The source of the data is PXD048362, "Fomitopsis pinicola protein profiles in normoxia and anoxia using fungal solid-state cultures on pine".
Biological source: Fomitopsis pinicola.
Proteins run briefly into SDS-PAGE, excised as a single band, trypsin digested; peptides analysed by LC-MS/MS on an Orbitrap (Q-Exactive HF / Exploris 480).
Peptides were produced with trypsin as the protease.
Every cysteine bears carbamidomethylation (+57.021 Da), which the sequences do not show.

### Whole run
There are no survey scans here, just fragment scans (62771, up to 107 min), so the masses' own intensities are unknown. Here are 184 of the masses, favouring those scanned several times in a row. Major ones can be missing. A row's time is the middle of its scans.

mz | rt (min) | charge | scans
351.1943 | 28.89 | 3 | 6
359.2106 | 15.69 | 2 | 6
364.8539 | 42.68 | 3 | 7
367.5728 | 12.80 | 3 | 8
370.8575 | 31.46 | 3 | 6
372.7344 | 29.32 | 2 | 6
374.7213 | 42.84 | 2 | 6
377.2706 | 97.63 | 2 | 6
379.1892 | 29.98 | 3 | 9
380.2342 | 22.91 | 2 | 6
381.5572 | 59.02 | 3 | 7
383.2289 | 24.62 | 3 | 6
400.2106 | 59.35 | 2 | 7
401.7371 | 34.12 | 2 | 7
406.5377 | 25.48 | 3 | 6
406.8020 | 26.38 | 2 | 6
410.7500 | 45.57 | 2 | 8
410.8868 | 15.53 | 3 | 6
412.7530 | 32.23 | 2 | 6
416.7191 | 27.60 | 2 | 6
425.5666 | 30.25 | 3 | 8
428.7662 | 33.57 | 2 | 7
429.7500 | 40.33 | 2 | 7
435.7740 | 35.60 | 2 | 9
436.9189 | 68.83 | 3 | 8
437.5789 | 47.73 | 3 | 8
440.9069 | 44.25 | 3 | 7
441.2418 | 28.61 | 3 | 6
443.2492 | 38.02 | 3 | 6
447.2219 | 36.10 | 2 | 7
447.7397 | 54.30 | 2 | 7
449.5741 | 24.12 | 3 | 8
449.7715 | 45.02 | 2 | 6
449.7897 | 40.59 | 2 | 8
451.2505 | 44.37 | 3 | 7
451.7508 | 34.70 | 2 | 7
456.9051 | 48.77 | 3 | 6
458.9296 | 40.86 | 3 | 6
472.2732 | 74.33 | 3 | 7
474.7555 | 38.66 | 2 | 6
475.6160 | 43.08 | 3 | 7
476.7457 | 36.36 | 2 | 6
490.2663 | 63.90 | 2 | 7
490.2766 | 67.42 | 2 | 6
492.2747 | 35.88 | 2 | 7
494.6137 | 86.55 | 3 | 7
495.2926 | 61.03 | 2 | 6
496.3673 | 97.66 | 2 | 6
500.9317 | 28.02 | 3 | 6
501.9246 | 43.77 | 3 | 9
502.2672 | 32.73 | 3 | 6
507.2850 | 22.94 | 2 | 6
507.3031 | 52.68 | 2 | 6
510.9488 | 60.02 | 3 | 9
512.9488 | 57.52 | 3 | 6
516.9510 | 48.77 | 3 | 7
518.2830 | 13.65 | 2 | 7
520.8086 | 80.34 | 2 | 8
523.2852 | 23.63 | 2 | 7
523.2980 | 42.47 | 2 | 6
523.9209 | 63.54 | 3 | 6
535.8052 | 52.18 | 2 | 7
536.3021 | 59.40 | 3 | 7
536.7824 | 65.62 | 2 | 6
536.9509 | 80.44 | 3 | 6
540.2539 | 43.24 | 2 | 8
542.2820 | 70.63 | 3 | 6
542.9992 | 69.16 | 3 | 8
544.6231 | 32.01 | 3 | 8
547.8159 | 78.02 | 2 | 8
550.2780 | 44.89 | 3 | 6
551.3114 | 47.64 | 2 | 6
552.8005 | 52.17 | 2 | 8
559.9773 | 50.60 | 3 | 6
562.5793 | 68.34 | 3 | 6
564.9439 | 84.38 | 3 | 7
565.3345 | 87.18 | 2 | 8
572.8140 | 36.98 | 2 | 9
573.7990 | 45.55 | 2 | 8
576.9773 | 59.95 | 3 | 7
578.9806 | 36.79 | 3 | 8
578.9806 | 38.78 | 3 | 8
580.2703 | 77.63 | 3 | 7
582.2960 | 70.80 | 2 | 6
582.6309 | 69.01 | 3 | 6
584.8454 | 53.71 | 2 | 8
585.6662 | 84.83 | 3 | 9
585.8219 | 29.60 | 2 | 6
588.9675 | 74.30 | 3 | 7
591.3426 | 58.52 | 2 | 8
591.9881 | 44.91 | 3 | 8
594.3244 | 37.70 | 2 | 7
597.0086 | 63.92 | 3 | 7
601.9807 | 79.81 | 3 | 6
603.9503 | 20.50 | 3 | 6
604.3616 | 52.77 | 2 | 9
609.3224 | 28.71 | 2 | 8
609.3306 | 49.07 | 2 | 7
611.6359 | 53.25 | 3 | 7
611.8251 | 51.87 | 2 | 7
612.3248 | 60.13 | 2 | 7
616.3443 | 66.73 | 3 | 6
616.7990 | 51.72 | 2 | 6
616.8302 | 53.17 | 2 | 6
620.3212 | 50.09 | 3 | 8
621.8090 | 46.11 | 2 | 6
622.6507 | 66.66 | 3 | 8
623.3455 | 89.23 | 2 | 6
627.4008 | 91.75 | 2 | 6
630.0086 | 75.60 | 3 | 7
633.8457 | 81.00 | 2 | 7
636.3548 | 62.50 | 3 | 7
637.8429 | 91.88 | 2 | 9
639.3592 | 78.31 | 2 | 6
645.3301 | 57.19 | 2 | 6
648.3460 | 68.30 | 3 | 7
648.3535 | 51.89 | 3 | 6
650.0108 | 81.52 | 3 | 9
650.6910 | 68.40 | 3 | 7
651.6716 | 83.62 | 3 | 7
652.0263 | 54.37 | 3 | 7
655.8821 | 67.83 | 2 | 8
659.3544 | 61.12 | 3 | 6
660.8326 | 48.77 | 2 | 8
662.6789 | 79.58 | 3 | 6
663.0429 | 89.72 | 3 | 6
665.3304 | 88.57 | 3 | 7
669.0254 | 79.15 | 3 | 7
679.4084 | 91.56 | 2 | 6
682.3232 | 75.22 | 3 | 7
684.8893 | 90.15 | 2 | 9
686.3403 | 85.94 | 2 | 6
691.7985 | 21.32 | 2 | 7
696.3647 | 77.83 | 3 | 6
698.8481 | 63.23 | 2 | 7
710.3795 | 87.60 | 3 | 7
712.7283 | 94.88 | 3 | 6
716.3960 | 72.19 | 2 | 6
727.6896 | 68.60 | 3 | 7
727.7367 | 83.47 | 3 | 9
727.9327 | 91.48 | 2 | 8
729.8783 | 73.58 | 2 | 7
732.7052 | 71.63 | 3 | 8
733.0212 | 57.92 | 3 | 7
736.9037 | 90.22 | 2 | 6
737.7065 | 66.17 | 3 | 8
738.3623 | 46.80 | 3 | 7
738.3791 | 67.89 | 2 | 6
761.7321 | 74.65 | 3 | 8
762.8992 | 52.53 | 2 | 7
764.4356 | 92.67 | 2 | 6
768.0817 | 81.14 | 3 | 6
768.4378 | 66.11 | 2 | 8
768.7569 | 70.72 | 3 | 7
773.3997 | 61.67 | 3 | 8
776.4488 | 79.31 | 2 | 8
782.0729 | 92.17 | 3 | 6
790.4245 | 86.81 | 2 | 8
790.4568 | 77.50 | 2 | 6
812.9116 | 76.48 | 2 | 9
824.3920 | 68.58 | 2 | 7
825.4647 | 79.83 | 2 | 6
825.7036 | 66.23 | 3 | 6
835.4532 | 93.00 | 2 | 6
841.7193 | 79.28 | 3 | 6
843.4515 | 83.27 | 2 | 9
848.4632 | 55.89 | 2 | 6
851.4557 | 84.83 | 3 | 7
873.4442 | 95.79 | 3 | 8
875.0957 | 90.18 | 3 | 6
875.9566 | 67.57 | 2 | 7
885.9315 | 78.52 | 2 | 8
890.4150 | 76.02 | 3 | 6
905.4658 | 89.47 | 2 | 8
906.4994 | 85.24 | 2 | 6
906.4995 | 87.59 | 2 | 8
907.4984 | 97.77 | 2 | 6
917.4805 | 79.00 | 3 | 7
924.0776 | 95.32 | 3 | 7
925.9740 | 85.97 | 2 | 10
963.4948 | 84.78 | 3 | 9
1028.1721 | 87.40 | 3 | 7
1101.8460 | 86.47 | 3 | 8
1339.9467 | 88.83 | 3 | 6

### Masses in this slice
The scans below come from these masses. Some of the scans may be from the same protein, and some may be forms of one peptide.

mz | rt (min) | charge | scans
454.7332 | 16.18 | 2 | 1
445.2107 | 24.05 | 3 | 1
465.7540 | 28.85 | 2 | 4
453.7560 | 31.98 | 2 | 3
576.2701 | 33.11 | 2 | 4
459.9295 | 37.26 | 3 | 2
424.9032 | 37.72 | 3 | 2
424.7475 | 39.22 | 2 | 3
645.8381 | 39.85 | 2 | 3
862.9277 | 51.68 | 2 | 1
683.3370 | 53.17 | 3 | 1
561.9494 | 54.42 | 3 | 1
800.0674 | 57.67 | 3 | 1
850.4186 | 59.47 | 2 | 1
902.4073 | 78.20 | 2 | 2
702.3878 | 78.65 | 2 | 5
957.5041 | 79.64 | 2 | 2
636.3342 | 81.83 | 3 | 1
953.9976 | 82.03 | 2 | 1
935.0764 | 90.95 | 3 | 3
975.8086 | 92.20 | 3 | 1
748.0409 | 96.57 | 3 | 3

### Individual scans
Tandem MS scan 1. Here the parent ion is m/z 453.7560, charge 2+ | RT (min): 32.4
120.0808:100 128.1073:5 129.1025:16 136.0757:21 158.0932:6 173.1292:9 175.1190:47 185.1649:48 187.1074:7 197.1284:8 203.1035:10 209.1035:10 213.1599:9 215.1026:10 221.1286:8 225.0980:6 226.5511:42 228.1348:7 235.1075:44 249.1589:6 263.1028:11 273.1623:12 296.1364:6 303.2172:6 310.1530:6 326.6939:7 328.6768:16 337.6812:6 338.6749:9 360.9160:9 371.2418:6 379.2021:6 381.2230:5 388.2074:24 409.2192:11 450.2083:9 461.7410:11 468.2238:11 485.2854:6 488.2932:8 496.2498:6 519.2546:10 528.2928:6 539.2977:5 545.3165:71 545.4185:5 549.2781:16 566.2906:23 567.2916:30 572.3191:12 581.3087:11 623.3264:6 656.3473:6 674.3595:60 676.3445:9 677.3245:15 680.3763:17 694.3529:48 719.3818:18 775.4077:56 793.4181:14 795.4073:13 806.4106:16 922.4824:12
Candidates, best first:
#1 IVQLYDR - probable
Protein: Pre-mRNA-processing factor 19 (FOMPIDRAFT_1157582, S8EJI4, Fomitopsis schrenkii)
Peak labels: 136.0757 (Y immonium), 158.0932 (y1-NH3), 175.1190 (y1), 185.1649 (a2), 213.1599 (b2), 338.6749 (y5-H2O²⁺), 388.2074 (y6-H2O²⁺), 566.2906 (y4), 676.3445 (y5-H2O), 677.3245 (y5-NH3), 694.3529 (y5), 775.4077 (y6-H2O), 793.4181 (y6)
Likely also present: VSFSNPVR (2+), giving 187.1074 (b2), 371.2418 (y3), 485.2854 (y4), 572.3191 (y5), 719.3818 (y6), 806.4106 (y7)

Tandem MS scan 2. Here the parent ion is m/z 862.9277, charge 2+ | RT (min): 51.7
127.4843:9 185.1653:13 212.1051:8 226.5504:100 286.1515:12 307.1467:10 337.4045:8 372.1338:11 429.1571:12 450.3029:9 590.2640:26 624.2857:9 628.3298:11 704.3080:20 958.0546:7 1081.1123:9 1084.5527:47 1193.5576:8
Candidates, best first:
#1 LVGPNCPGIINPEGCK - probable
Protein: Succinate--CoA ligase [ADP-forming] subunit alpha, mitochondrial (FOMPIDRAFT_1028344, S8EL05, Fomitopsis schrenkii)
Peak labels: 185.1653 (a2), 307.1467 (y2), 372.1338 (int(PNC)), 429.1571 (int(GPNC)), 590.2640 (y5), 624.2857 (b6-NH3), 704.3080 (y6), 1084.5527 (y10)

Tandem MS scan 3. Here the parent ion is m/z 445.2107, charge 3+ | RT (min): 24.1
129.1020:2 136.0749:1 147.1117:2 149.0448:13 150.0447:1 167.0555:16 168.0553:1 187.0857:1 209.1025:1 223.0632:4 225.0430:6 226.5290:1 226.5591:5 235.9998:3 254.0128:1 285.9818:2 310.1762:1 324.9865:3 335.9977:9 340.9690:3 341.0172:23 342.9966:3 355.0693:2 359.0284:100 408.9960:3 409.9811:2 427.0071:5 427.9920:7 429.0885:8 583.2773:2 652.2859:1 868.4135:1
Candidates, best first:
#1 AWAHDAVSGEYK - probable
Protein: Pre-mRNA-processing factor 19 (FOMPIDRAFT_1157582, S8EJI4, Fomitopsis schrenkii)
Peak labels: 129.1020 (y1-H2O), 136.0749 (Y immonium), 147.1117 (y1), 310.1762 (y2), 583.2773 (y5), 652.2859 (b6), 868.4135 (y8)

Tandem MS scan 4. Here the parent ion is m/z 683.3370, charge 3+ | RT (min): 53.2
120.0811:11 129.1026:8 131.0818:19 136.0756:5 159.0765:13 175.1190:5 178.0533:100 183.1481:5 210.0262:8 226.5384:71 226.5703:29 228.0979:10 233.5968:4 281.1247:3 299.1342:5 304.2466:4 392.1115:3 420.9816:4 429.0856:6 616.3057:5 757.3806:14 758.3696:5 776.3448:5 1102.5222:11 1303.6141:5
Candidates, best first:
#1 SASAFAPISNPTKCPWGEK - probable
Protein: S-formylglutathione hydrolase (FOMPIDRAFT_150175, S8EG24, Fomitopsis schrenkii)
Peak labels: 120.0811 (F immonium), 129.1026 (y1-H2O), 131.0818 (a2), 159.0765 (b2), 228.0979 (b3-H2O), 299.1342 (b4-H2O), 616.3057 (y5), 757.3806 (y13²⁺), 776.3448 (y6), 1102.5222 (y9), 1303.6141 (y11)

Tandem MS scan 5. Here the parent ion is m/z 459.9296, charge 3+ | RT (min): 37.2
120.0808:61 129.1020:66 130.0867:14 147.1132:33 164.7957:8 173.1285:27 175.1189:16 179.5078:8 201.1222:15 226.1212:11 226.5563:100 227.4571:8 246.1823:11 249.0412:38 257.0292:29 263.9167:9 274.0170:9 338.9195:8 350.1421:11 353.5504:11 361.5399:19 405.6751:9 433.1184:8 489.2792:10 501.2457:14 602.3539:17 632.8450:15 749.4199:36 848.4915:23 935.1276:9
Candidates, best first:
#1 LSSNKVFGGELVK - confident
Protein: S-formylglutathione hydrolase (FOMPIDRAFT_150175, S8EG24, Fomitopsis schrenkii)
Peak labels: 120.0808 (F immonium), 129.1020 (y1-H2O), 130.0867 (y1-NH3), 147.1132 (y1), 173.1285 (a2), 201.1222 (b2), 246.1823 (y2), 602.3539 (y6), 632.8450 (y12²⁺), 749.4199 (y7), 848.4915 (y8)

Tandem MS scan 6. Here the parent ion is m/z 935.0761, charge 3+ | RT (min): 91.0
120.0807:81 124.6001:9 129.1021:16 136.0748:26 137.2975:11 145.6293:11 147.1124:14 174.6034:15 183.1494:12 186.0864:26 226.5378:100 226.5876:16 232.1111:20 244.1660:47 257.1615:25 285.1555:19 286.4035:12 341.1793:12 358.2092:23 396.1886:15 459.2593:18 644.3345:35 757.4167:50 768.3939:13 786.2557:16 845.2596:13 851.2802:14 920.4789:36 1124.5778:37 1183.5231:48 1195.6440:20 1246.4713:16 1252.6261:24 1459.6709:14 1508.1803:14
Candidates, best first:
#1 GAGVEGEDDDWDFGTGAGFYLNATNPK - probable
Protein: S-formylglutathione hydrolase (FOMPIDRAFT_150175, S8EG24, Fomitopsis schrenkii)
Peak labels: 120.0807 (F immonium), 129.1021 (y1-H2O), 136.0748 (Y immonium), 147.1124 (y1), 186.0864 (b3), 244.1660 (y2), 257.1615 (a4), 285.1555 (b4), 341.1793 (y3-NH3), 358.2092 (y3), 396.1886 (b5-H2O), 459.2593 (y4), 644.3345 (y6), 757.4167 (y7), 920.4789 (y8), 1124.5778 (y10), 1246.4713 (b12), 1252.6261 (y12)

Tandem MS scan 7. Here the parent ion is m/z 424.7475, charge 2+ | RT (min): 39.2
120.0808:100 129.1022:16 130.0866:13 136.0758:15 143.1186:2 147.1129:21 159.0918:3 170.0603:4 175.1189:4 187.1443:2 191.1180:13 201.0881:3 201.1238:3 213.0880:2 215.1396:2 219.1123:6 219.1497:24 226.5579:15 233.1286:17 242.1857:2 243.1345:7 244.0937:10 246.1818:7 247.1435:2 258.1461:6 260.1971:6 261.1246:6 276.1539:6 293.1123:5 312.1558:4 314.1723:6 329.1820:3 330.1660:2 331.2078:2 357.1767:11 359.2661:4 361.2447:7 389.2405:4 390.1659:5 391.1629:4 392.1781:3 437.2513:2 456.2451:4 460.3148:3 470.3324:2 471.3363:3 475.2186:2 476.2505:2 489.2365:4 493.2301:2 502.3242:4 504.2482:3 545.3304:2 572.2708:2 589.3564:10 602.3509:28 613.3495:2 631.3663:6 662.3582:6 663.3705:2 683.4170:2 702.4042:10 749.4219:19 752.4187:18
Relative to scan 5, the neutral mass is about 529.29 Da lighter. Recurring here: scan 5's y1, y2, y6 and y7.
Candidates, best first:
#1 VFGGELVK - confident
Protein: S-formylglutathione hydrolase (FOMPIDRAFT_150175, S8EG24, Fomitopsis schrenkii)
Peak labels: 120.0808 (F immonium), 129.1022 (y1-H2O), 130.0866 (y1-NH3), 147.1129 (y1), 215.1396 (int(EL-CO)), 219.1497 (a2), 243.1345 (int(EL)), 244.0937 (int(GGE)), 246.1818 (y2), 247.1435 (b2), 357.1767 (int(GGEL)), 359.2661 (y3), 391.1629 (int(FGGE)), 545.3304 (y5), 602.3509 (y6), 749.4219 (y7)

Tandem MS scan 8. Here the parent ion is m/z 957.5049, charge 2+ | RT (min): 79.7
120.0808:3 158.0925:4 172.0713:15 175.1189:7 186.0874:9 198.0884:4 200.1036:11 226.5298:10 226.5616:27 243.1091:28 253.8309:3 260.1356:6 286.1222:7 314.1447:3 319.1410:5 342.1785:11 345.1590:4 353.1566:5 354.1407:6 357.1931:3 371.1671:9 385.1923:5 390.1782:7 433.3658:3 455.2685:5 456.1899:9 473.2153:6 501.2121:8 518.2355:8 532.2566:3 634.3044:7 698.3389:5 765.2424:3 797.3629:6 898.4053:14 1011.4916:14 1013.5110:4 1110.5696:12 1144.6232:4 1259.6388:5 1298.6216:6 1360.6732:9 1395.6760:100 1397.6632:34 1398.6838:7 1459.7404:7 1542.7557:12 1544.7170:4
Candidates, best first:
#1 NAGVIVTDSPAQIGAEMLK - probable
Protein: Succinate--CoA ligase [ADP-forming] subunit alpha, mitochondrial (FOMPIDRAFT_1028344, S8EL05, Fomitopsis schrenkii)
Peak labels: 158.0925 (a2), 186.0874 (b2), 243.1091 (b3), 342.1785 (b4), 455.2685 (b5), 1144.6232 (y11), 1259.6388 (y12), 1360.6732 (y13), 1459.7404 (y14)
Likely also present: GNAQFPGMVITYAQMER (2+), giving 172.0713 (b2), 175.1189 (y1), 371.1671 (b4), 518.2355 (b5), 797.3629 (y6), 898.4053 (y7), 1011.4916 (y8), 1110.5696 (y9), 1298.6216 (y11), 1395.6760 (y12), 1542.7557 (y13)

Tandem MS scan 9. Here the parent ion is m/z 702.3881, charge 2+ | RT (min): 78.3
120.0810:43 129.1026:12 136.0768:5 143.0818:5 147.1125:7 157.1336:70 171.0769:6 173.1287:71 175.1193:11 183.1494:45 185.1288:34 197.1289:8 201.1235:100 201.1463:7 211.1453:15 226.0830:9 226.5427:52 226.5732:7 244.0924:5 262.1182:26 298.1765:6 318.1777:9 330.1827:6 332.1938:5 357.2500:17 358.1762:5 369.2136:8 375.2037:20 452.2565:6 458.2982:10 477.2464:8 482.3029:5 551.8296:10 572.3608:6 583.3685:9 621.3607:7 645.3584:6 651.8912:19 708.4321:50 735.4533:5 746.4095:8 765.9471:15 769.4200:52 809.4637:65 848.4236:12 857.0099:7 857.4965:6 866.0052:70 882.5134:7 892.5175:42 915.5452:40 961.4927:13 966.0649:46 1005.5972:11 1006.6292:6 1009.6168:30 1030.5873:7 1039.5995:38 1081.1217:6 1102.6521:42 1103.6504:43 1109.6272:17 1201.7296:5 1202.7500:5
Candidates, best first:
#1 FNLFLPPSAVNGK - probable
Protein: S-formylglutathione hydrolase (FOMPIDRAFT_150175, S8EG24, Fomitopsis schrenkii)
Peak labels: 120.0810 (F immonium), 129.1026 (y1-H2O), 147.1125 (y1), 262.1182 (b2), 318.1777 (y3), 358.1762 (b3-NH3), 375.2037 (b3), 769.4200 (y8), 882.5134 (y9)
Likely also present: TVVPISALYTPLK (2+), giving 201.1235 (b2), 357.2500 (y3), 458.2982 (y4), 621.3607 (y5), 892.5175 (y8), 1005.5972 (y9), 1102.6521 (y10)

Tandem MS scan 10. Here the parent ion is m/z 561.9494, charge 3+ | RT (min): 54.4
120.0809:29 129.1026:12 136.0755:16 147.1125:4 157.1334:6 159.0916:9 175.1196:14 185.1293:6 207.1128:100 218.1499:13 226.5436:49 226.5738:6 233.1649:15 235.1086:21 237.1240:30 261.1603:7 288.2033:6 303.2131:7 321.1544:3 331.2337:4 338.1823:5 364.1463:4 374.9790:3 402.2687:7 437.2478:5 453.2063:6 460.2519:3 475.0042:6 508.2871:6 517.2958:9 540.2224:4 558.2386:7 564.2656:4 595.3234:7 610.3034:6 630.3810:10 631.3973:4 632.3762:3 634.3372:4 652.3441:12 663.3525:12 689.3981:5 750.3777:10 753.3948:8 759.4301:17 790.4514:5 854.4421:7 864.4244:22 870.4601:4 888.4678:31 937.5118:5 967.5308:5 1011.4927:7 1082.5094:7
Candidates, best first:
#1 TYSLHDLTTGSAVYR - confident
Protein: Pre-mRNA-processing factor 19 (FOMPIDRAFT_1157582, S8EJI4, Fomitopsis schrenkii)
Peak labels: 136.0755 (Y immonium), 175.1196 (y1), 237.1240 (a2), 321.1544 (y2-NH3), 338.1823 (y2), 437.2478 (y3), 508.2871 (y4), 595.3234 (y5), 610.3034 (y11²⁺), 634.3372 (y6-H2O), 652.3441 (y6), 753.3948 (y7), 854.4421 (y8), 967.5308 (y9)
Likely also present: SFEEIDAIAK (2+), giving 147.1125 (y1), 218.1499 (y2), 235.1086 (b2), 331.2337 (y3), 630.3810 (y6), 759.4301 (y7), 888.4678 (y8)

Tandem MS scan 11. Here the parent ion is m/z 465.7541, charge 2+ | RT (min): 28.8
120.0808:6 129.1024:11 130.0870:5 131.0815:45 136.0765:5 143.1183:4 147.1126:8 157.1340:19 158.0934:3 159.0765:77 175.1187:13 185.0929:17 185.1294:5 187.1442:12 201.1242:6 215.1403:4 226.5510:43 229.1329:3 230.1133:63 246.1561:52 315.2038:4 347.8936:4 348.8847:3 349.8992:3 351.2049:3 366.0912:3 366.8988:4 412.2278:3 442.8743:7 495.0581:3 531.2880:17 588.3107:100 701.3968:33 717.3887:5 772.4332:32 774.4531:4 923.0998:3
Candidates, best first:
#1 SAALGGLDAR - confident
Protein: S-formylglutathione hydrolase (FOMPIDRAFT_150175, S8EG24, Fomitopsis schrenkii)
Peak labels: 131.0815 (a2), 157.1340 (int(AL-CO)), 158.0934 (y1-NH3), 159.0765 (b2), 175.1187 (y1), 185.1294 (int(AL)), 229.1329 (y2-NH3), 230.1133 (b3), 246.1561 (y2), 351.2049 (y7²⁺), 531.2880 (y5), 588.3107 (y6), 701.3968 (y7), 772.4332 (y8)

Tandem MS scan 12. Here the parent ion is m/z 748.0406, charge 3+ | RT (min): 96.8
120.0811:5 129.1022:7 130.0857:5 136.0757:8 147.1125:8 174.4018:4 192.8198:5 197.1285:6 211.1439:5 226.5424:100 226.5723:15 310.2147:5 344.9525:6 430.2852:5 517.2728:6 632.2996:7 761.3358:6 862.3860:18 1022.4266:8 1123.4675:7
Candidates, best first:
#1 VPILYYLSGLTCTEDNGAQK - probable
Protein: S-formylglutathione hydrolase (FOMPIDRAFT_150175, S8EG24, Fomitopsis schrenkii)
Peak labels: 129.1022 (y1-H2O), 130.0857 (y1-NH3), 136.0757 (Y immonium), 147.1125 (y1), 197.1285 (b2), 310.2147 (b3), 517.2728 (y5), 632.2996 (y6), 761.3358 (y7), 862.3860 (y8), 1022.4266 (y9), 1123.4675 (y10)

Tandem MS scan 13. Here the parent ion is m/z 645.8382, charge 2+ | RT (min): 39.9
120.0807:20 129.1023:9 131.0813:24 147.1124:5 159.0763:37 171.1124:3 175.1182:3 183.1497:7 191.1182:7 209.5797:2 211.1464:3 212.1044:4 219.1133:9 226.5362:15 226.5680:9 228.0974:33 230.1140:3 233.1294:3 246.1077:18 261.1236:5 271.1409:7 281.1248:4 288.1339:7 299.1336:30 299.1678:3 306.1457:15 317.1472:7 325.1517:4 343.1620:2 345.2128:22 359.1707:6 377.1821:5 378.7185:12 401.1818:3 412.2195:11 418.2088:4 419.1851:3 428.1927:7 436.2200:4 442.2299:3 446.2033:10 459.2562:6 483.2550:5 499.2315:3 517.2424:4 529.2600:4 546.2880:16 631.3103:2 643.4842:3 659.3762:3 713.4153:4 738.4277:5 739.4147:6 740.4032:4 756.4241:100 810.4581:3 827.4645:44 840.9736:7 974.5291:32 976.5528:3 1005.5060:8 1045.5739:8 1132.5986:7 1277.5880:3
Relative to scan 4, this peptide measures about 757.33 Da lighter. Recurring here: that scan's b2. Moved by the same mass, divided by the ion's charge: that scan's y11 to 546.2880 (y5 here), y13²⁺ to 378.7185 (y7²⁺ here).
Candidates, best first:
#1 SASAFAPISNPTK - confident
Protein: S-formylglutathione hydrolase (FOMPIDRAFT_150175, S8EG24, Fomitopsis schrenkii)
Peak labels: 120.0807 (F immonium), 129.1023 (y1-H2O), 131.0813 (a2), 147.1124 (y1), 159.0763 (b2), 191.1182 (int(AF-CO)), 212.1044 (int(NP)), 219.1133 (int(AF)), 228.0974 (b3-H2O), 230.1140 (int(ASA)), 246.1077 (b3), 288.1339 (int(SAF-H2O)), 299.1336 (b4-H2O), 306.1457 (int(SAF)), 317.1472 (b4), 345.2128 (y3), 377.1821 (int(ASAF)), 378.7185 (y7²⁺), 412.2195 (int(PISN)), 442.2299 (y4-NH3), 446.2033 (b5-H2O), 459.2562 (y4), 517.2424 (b6-H2O), 529.2600 (y5-NH3), 546.2880 (y5), 659.3762 (y6), 756.4241 (y7), 827.4645 (y8), 974.5291 (y9), 1045.5739 (y10), 1132.5986 (y11)

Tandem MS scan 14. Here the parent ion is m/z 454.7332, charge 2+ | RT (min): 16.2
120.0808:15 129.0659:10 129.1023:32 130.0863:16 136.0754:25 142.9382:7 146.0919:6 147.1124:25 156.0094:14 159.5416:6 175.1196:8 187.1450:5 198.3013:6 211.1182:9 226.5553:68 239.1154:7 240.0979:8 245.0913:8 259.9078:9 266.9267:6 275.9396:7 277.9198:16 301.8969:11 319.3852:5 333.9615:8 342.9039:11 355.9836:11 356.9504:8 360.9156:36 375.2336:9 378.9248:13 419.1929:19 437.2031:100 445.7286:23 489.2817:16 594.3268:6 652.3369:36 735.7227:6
Candidates, best first:
#1 QQYNSLR - probable
Protein: Pre-mRNA-processing factor 19 (FOMPIDRAFT_1157582, S8EJI4, Fomitopsis schrenkii)
Peak labels: 136.0754 (Y immonium), 175.1196 (y1), 239.1154 (b2-H2O), 240.0979 (b2-NH3), 375.2336 (y3), 445.7286 (precursor-H2O²⁺), 489.2817 (y4), 652.3369 (y5)

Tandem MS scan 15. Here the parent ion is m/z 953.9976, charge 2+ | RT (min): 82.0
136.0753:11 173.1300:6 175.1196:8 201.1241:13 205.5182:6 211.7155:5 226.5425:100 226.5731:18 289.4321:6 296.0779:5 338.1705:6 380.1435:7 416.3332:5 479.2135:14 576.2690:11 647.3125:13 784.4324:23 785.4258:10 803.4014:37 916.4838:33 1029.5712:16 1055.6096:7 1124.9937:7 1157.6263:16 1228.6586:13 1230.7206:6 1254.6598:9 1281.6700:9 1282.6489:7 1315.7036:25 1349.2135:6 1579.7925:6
Candidates, best first:
#1 VTYDLSAQLLGVAGSEGAR - confident
Protein: Pre-mRNA-processing factor 19 (FOMPIDRAFT_1157582, S8EJI4, Fomitopsis schrenkii)
Peak labels: 136.0753 (Y immonium), 173.1300 (a2), 175.1196 (y1), 201.1241 (b2), 380.1435 (int(TYD)), 479.2135 (b4), 576.2690 (y6), 647.3125 (y7), 803.4014 (y9), 916.4838 (y10), 1029.5712 (y11), 1157.6263 (y12), 1228.6586 (y13), 1315.7036 (y14)

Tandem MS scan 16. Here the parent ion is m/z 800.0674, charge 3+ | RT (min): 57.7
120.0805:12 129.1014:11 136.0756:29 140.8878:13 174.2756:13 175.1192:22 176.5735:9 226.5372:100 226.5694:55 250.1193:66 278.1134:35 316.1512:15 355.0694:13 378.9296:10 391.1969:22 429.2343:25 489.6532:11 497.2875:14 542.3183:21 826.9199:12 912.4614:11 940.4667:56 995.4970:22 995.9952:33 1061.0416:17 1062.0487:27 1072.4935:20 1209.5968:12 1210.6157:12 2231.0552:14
Candidates, best first:
#1 NYLQGGIDEAKDKYDATELVR - probable
Protein: S-formylglutathione hydrolase (FOMPIDRAFT_150175, S8EG24, Fomitopsis schrenkii)
Peak labels: 136.0756 (Y immonium), 175.1192 (y1), 250.1193 (a2), 278.1134 (b2), 391.1969 (b3), 826.9199 (y14²⁺), 940.4667 (y17²⁺), 995.4970 (y18-H2O²⁺), 995.9952 (y18-NH3²⁺), 1061.0416 (y19²⁺), 1209.5968 (y10)

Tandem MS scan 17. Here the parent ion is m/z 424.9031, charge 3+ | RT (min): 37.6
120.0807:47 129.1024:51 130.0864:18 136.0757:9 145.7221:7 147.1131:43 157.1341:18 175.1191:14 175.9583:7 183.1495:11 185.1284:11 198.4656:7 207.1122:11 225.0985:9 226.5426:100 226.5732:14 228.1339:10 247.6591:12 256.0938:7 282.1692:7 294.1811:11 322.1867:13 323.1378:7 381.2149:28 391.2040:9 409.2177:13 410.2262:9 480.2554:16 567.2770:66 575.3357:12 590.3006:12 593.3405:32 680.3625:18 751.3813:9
Candidates, best first:
#1 IAHSIALGESFK - confident
Protein: Pre-mRNA-processing factor 19 (FOMPIDRAFT_1157582, S8EJI4, Fomitopsis schrenkii)
Peak labels: 120.0807 (F immonium), 129.1024 (y1-H2O), 130.0864 (y1-NH3), 147.1131 (y1), 157.1341 (a2), 185.1284 (b2), 225.0985 (int(HS)), 294.1811 (y2), 322.1867 (b3), 381.2149 (y3), 391.2040 (b4-H2O), 409.2177 (b4), 567.2770 (y5), 575.3357 (b6-H2O), 593.3405 (b6), 680.3625 (y6)

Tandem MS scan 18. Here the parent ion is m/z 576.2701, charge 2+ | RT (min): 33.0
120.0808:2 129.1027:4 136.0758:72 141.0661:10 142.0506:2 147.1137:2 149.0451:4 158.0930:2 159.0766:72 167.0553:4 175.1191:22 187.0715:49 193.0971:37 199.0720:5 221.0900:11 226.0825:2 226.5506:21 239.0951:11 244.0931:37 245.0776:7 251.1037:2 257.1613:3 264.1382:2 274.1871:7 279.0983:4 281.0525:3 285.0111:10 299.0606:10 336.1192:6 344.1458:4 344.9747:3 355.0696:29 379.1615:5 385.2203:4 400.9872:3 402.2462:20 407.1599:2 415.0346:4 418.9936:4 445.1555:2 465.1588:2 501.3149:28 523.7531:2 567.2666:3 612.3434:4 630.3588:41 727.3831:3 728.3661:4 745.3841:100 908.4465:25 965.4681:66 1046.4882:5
Candidates, best first:
#1 DAGYDEVQVR - confident
Protein: S-formylglutathione hydrolase (FOMPIDRAFT_150175, S8EG24, Fomitopsis schrenkii)
Peak labels: 136.0758 (Y immonium), 158.0930 (y1-NH3), 159.0766 (a2), 175.1191 (y1), 187.0715 (b2), 193.0971 (int(GY-CO)), 221.0900 (int(GY)), 226.0825 (b3-H2O), 244.0931 (b3), 245.0776 (int(DE)), 251.1037 (int(YD-CO)), 257.1613 (y2-NH3), 274.1871 (y2), 279.0983 (int(YD)), 336.1192 (int(GYD)), 344.1458 (int(DEV)), 379.1615 (a4), 385.2203 (y3-NH3), 402.2462 (y3), 407.1599 (b4), 465.1588 (int(GYDE)), 501.3149 (y4), 567.2666 (precursor-H2O²⁺), 612.3434 (y5-H2O), 630.3588 (y5), 745.3841 (y6), 908.4465 (y7), 965.4681 (y8)

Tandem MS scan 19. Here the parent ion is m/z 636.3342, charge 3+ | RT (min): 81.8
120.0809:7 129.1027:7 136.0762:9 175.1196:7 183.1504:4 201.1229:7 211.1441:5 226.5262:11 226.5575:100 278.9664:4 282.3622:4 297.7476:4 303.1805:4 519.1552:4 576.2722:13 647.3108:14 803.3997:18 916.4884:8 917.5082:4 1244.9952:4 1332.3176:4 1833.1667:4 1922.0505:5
Same neutral mass as scan 15, in a different charge state and at about the same time. Shared peaks include that scan's b2, y1, y6, y7, y9 and y10.
Candidates, best first:
#1 VTYDLSAQLLGVAGSEGAR - probable
Protein: Pre-mRNA-processing factor 19 (FOMPIDRAFT_1157582, S8EJI4, Fomitopsis schrenkii)
Peak labels: 136.0762 (Y immonium), 175.1196 (y1), 201.1229 (b2), 303.1805 (y3), 576.2722 (y6), 647.3108 (y7), 803.3997 (y9), 916.4884 (y10)

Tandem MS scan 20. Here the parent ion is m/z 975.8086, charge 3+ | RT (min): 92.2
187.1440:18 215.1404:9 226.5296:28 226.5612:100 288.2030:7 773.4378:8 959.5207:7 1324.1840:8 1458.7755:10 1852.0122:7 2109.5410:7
Candidates, best first:
#1 TLSFSENGYHM(ox)LAPDSLSSVAIWDLR - possible
Protein: Pre-mRNA-processing factor 19 (FOMPIDRAFT_1157582, S8EJI4, Fomitopsis schrenkii), if the peptide is right
Peak labels: 187.1440 (a2), 215.1404 (b2), 288.2030 (y2), 773.4378 (y6), 959.5207 (y8), 1458.7755 (y13)

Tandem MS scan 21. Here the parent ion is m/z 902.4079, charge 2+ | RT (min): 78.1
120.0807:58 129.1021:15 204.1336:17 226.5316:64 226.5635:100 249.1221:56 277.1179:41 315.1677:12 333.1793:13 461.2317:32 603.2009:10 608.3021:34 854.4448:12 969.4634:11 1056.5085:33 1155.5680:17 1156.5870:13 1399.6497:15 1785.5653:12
Candidates, best first:
#1 FEEGGEVSDFVFGAEGK - confident
Protein: Pre-mRNA-processing factor 19 (FOMPIDRAFT_1157582, S8EJI4, Fomitopsis schrenkii)
Peak labels: 120.0807 (F immonium), 129.1021 (y1-H2O), 204.1336 (y2), 249.1221 (a2), 277.1179 (b2), 315.1677 (y3-H2O), 333.1793 (y3), 461.2317 (y5), 608.3021 (y6), 854.4448 (y8), 969.4634 (y9), 1056.5085 (y10), 1155.5680 (y11)

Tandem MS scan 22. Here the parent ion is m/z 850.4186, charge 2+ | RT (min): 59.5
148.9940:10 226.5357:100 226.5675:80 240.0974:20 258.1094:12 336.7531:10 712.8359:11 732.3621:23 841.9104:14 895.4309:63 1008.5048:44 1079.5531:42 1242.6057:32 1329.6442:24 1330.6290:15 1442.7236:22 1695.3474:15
Candidates, best first:
#1 QELSYALYAQDAATR - confident
Protein: Pre-mRNA-processing factor 19 (FOMPIDRAFT_1157582, S8EJI4, Fomitopsis schrenkii)
Peak labels: 240.0974 (b2-H2O), 258.1094 (b2), 732.3621 (y7), 841.9104 (precursor-NH3²⁺), 895.4309 (y8), 1008.5048 (y9), 1079.5531 (y10), 1242.6057 (y11), 1329.6442 (y12), 1442.7236 (y13)

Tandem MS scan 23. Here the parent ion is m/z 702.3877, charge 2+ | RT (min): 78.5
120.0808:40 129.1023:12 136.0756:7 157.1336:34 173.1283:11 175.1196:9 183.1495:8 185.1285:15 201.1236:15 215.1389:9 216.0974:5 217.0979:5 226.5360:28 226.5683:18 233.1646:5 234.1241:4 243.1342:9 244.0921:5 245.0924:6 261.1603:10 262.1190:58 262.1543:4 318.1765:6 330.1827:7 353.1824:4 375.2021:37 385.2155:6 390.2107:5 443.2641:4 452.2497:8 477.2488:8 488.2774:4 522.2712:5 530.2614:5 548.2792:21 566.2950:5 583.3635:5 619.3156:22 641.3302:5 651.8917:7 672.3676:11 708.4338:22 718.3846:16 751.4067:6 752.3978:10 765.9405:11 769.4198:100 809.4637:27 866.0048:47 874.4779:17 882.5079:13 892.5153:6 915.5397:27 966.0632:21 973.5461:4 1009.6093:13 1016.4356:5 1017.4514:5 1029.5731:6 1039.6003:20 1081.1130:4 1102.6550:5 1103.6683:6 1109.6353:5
Same precursor as scan 9 and at about the same time. The peaks in common include scan 9's b2, b3, y3, y8 and y9.
Candidates, best first:
#1 FNLFLPPSAVNGK - confident
Protein: S-formylglutathione hydrolase (FOMPIDRAFT_150175, S8EG24, Fomitopsis schrenkii)
Peak labels: 120.0808 (F immonium), 129.1023 (y1-H2O), 234.1241 (a2), 245.0924 (b2-NH3), 262.1190 (b2), 318.1765 (y3), 353.1824 (int(PPSA)), 375.2021 (b3), 385.2155 (y8²⁺), 452.2497 (int(PPSAV)), 488.2774 (y5), 522.2712 (b4), 566.2950 (int(PPSAVN)), 672.3676 (y7), 751.4067 (y8-H2O), 752.3978 (y8-NH3), 769.4198 (y8), 882.5079 (y9), 1029.5731 (y10)
Likely also present: IEEWSQQDLVGVVAGTGTGR (3+), giving 175.1196 (y1), 243.1342 (b2), 390.2107 (y4), 548.2792 (y6), 619.3156 (y7), 718.3846 (y8), 874.4779 (y10), 973.5461 (y11), 1016.4356 (b8)

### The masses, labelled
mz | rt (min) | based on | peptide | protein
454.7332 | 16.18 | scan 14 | QQYNSLR | Pre-mRNA-processing factor 19 (S8EJI4)
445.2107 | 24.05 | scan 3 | AWAHDAVSGEYK | Pre-mRNA-processing factor 19 (S8EJI4)
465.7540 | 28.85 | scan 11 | SAALGGLDAR | S-formylglutathione hydrolase (S8EG24)
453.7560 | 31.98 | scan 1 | IVQLYDR | Pre-mRNA-processing factor 19 (S8EJI4)
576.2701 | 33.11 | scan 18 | DAGYDEVQVR | S-formylglutathione hydrolase (S8EG24)
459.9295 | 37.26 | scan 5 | LSSNKVFGGELVK | S-formylglutathione hydrolase (S8EG24)
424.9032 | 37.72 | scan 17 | IAHSIALGESFK | Pre-mRNA-processing factor 19 (S8EJI4)
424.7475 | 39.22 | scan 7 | VFGGELVK | S-formylglutathione hydrolase (S8EG24)
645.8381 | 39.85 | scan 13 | SASAFAPISNPTK | S-formylglutathione hydrolase (S8EG24)
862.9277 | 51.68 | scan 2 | LVGPNCPGIINPEGCK | Succinate--CoA ligase [ADP-forming] subunit alpha, mitochondrial (S8EL05)
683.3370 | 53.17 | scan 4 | SASAFAPISNPTKCPWGEK | S-formylglutathione hydrolase (S8EG24)
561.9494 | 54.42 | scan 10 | TYSLHDLTTGSAVYR | Pre-mRNA-processing factor 19 (S8EJI4)
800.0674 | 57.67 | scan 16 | NYLQGGIDEAKDKYDATELVR | S-formylglutathione hydrolase (S8EG24)
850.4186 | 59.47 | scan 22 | QELSYALYAQDAATR | Pre-mRNA-processing factor 19 (S8EJI4)
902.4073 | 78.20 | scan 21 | FEEGGEVSDFVFGAEGK | Pre-mRNA-processing factor 19 (S8EJI4)
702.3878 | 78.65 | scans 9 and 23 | FNLFLPPSAVNGK | S-formylglutathione hydrolase (S8EG24)
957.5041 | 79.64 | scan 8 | NAGVIVTDSPAQIGAEMLK | Succinate--CoA ligase [ADP-forming] subunit alpha, mitochondrial (S8EL05)
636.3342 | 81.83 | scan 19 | VTYDLSAQLLGVAGSEGAR | Pre-mRNA-processing factor 19 (S8EJI4)
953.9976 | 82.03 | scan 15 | VTYDLSAQLLGVAGSEGAR | Pre-mRNA-processing factor 19 (S8EJI4)
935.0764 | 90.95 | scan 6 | GAGVEGEDDDWDFGTGAGFYLNATNPK | S-formylglutathione hydrolase (S8EG24)
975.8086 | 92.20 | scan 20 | TLSFSENGYHM(ox)LAPDSLSSVAIWDLR (uncertain) | Pre-mRNA-processing factor 19 (S8EJI4), if the peptide is right
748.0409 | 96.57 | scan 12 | VPILYYLSGLTCTEDNGAQK | S-formylglutathione hydrolase (S8EG24)

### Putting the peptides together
- Scans 1, 3, 10, 14, 15, 17, 19, 21 and 22: 8 peptides of Pre-mRNA-processing factor 19 (FOMPIDRAFT_1157582, S8EJI4, Fomitopsis schrenkii). These scans cover residues 94-115, 236-242, 286-297, 329-343, 427-438, 442-460 and 473-489 of its 506 residues. Scan 20 may belong here too.
- Scans 2 and 8: 2 peptides of Succinate--CoA ligase [ADP-forming] subunit alpha, mitochondrial (FOMPIDRAFT_1028344, S8EL05, Fomitopsis schrenkii). These scans cover residues 151-166 and 305-323 of its 331 residues.
- Scans 4, 5, 6, 7, 9, 11, 12, 13, 16, 18 and 23: 10 peptides of S-formylglutathione hydrolase (FOMPIDRAFT_150175, S8EG24, Fomitopsis schrenkii). These scans cover residues 7-19, 24-66, 89-115, 175-193, 197-217 and 253-262 of its 293 residues.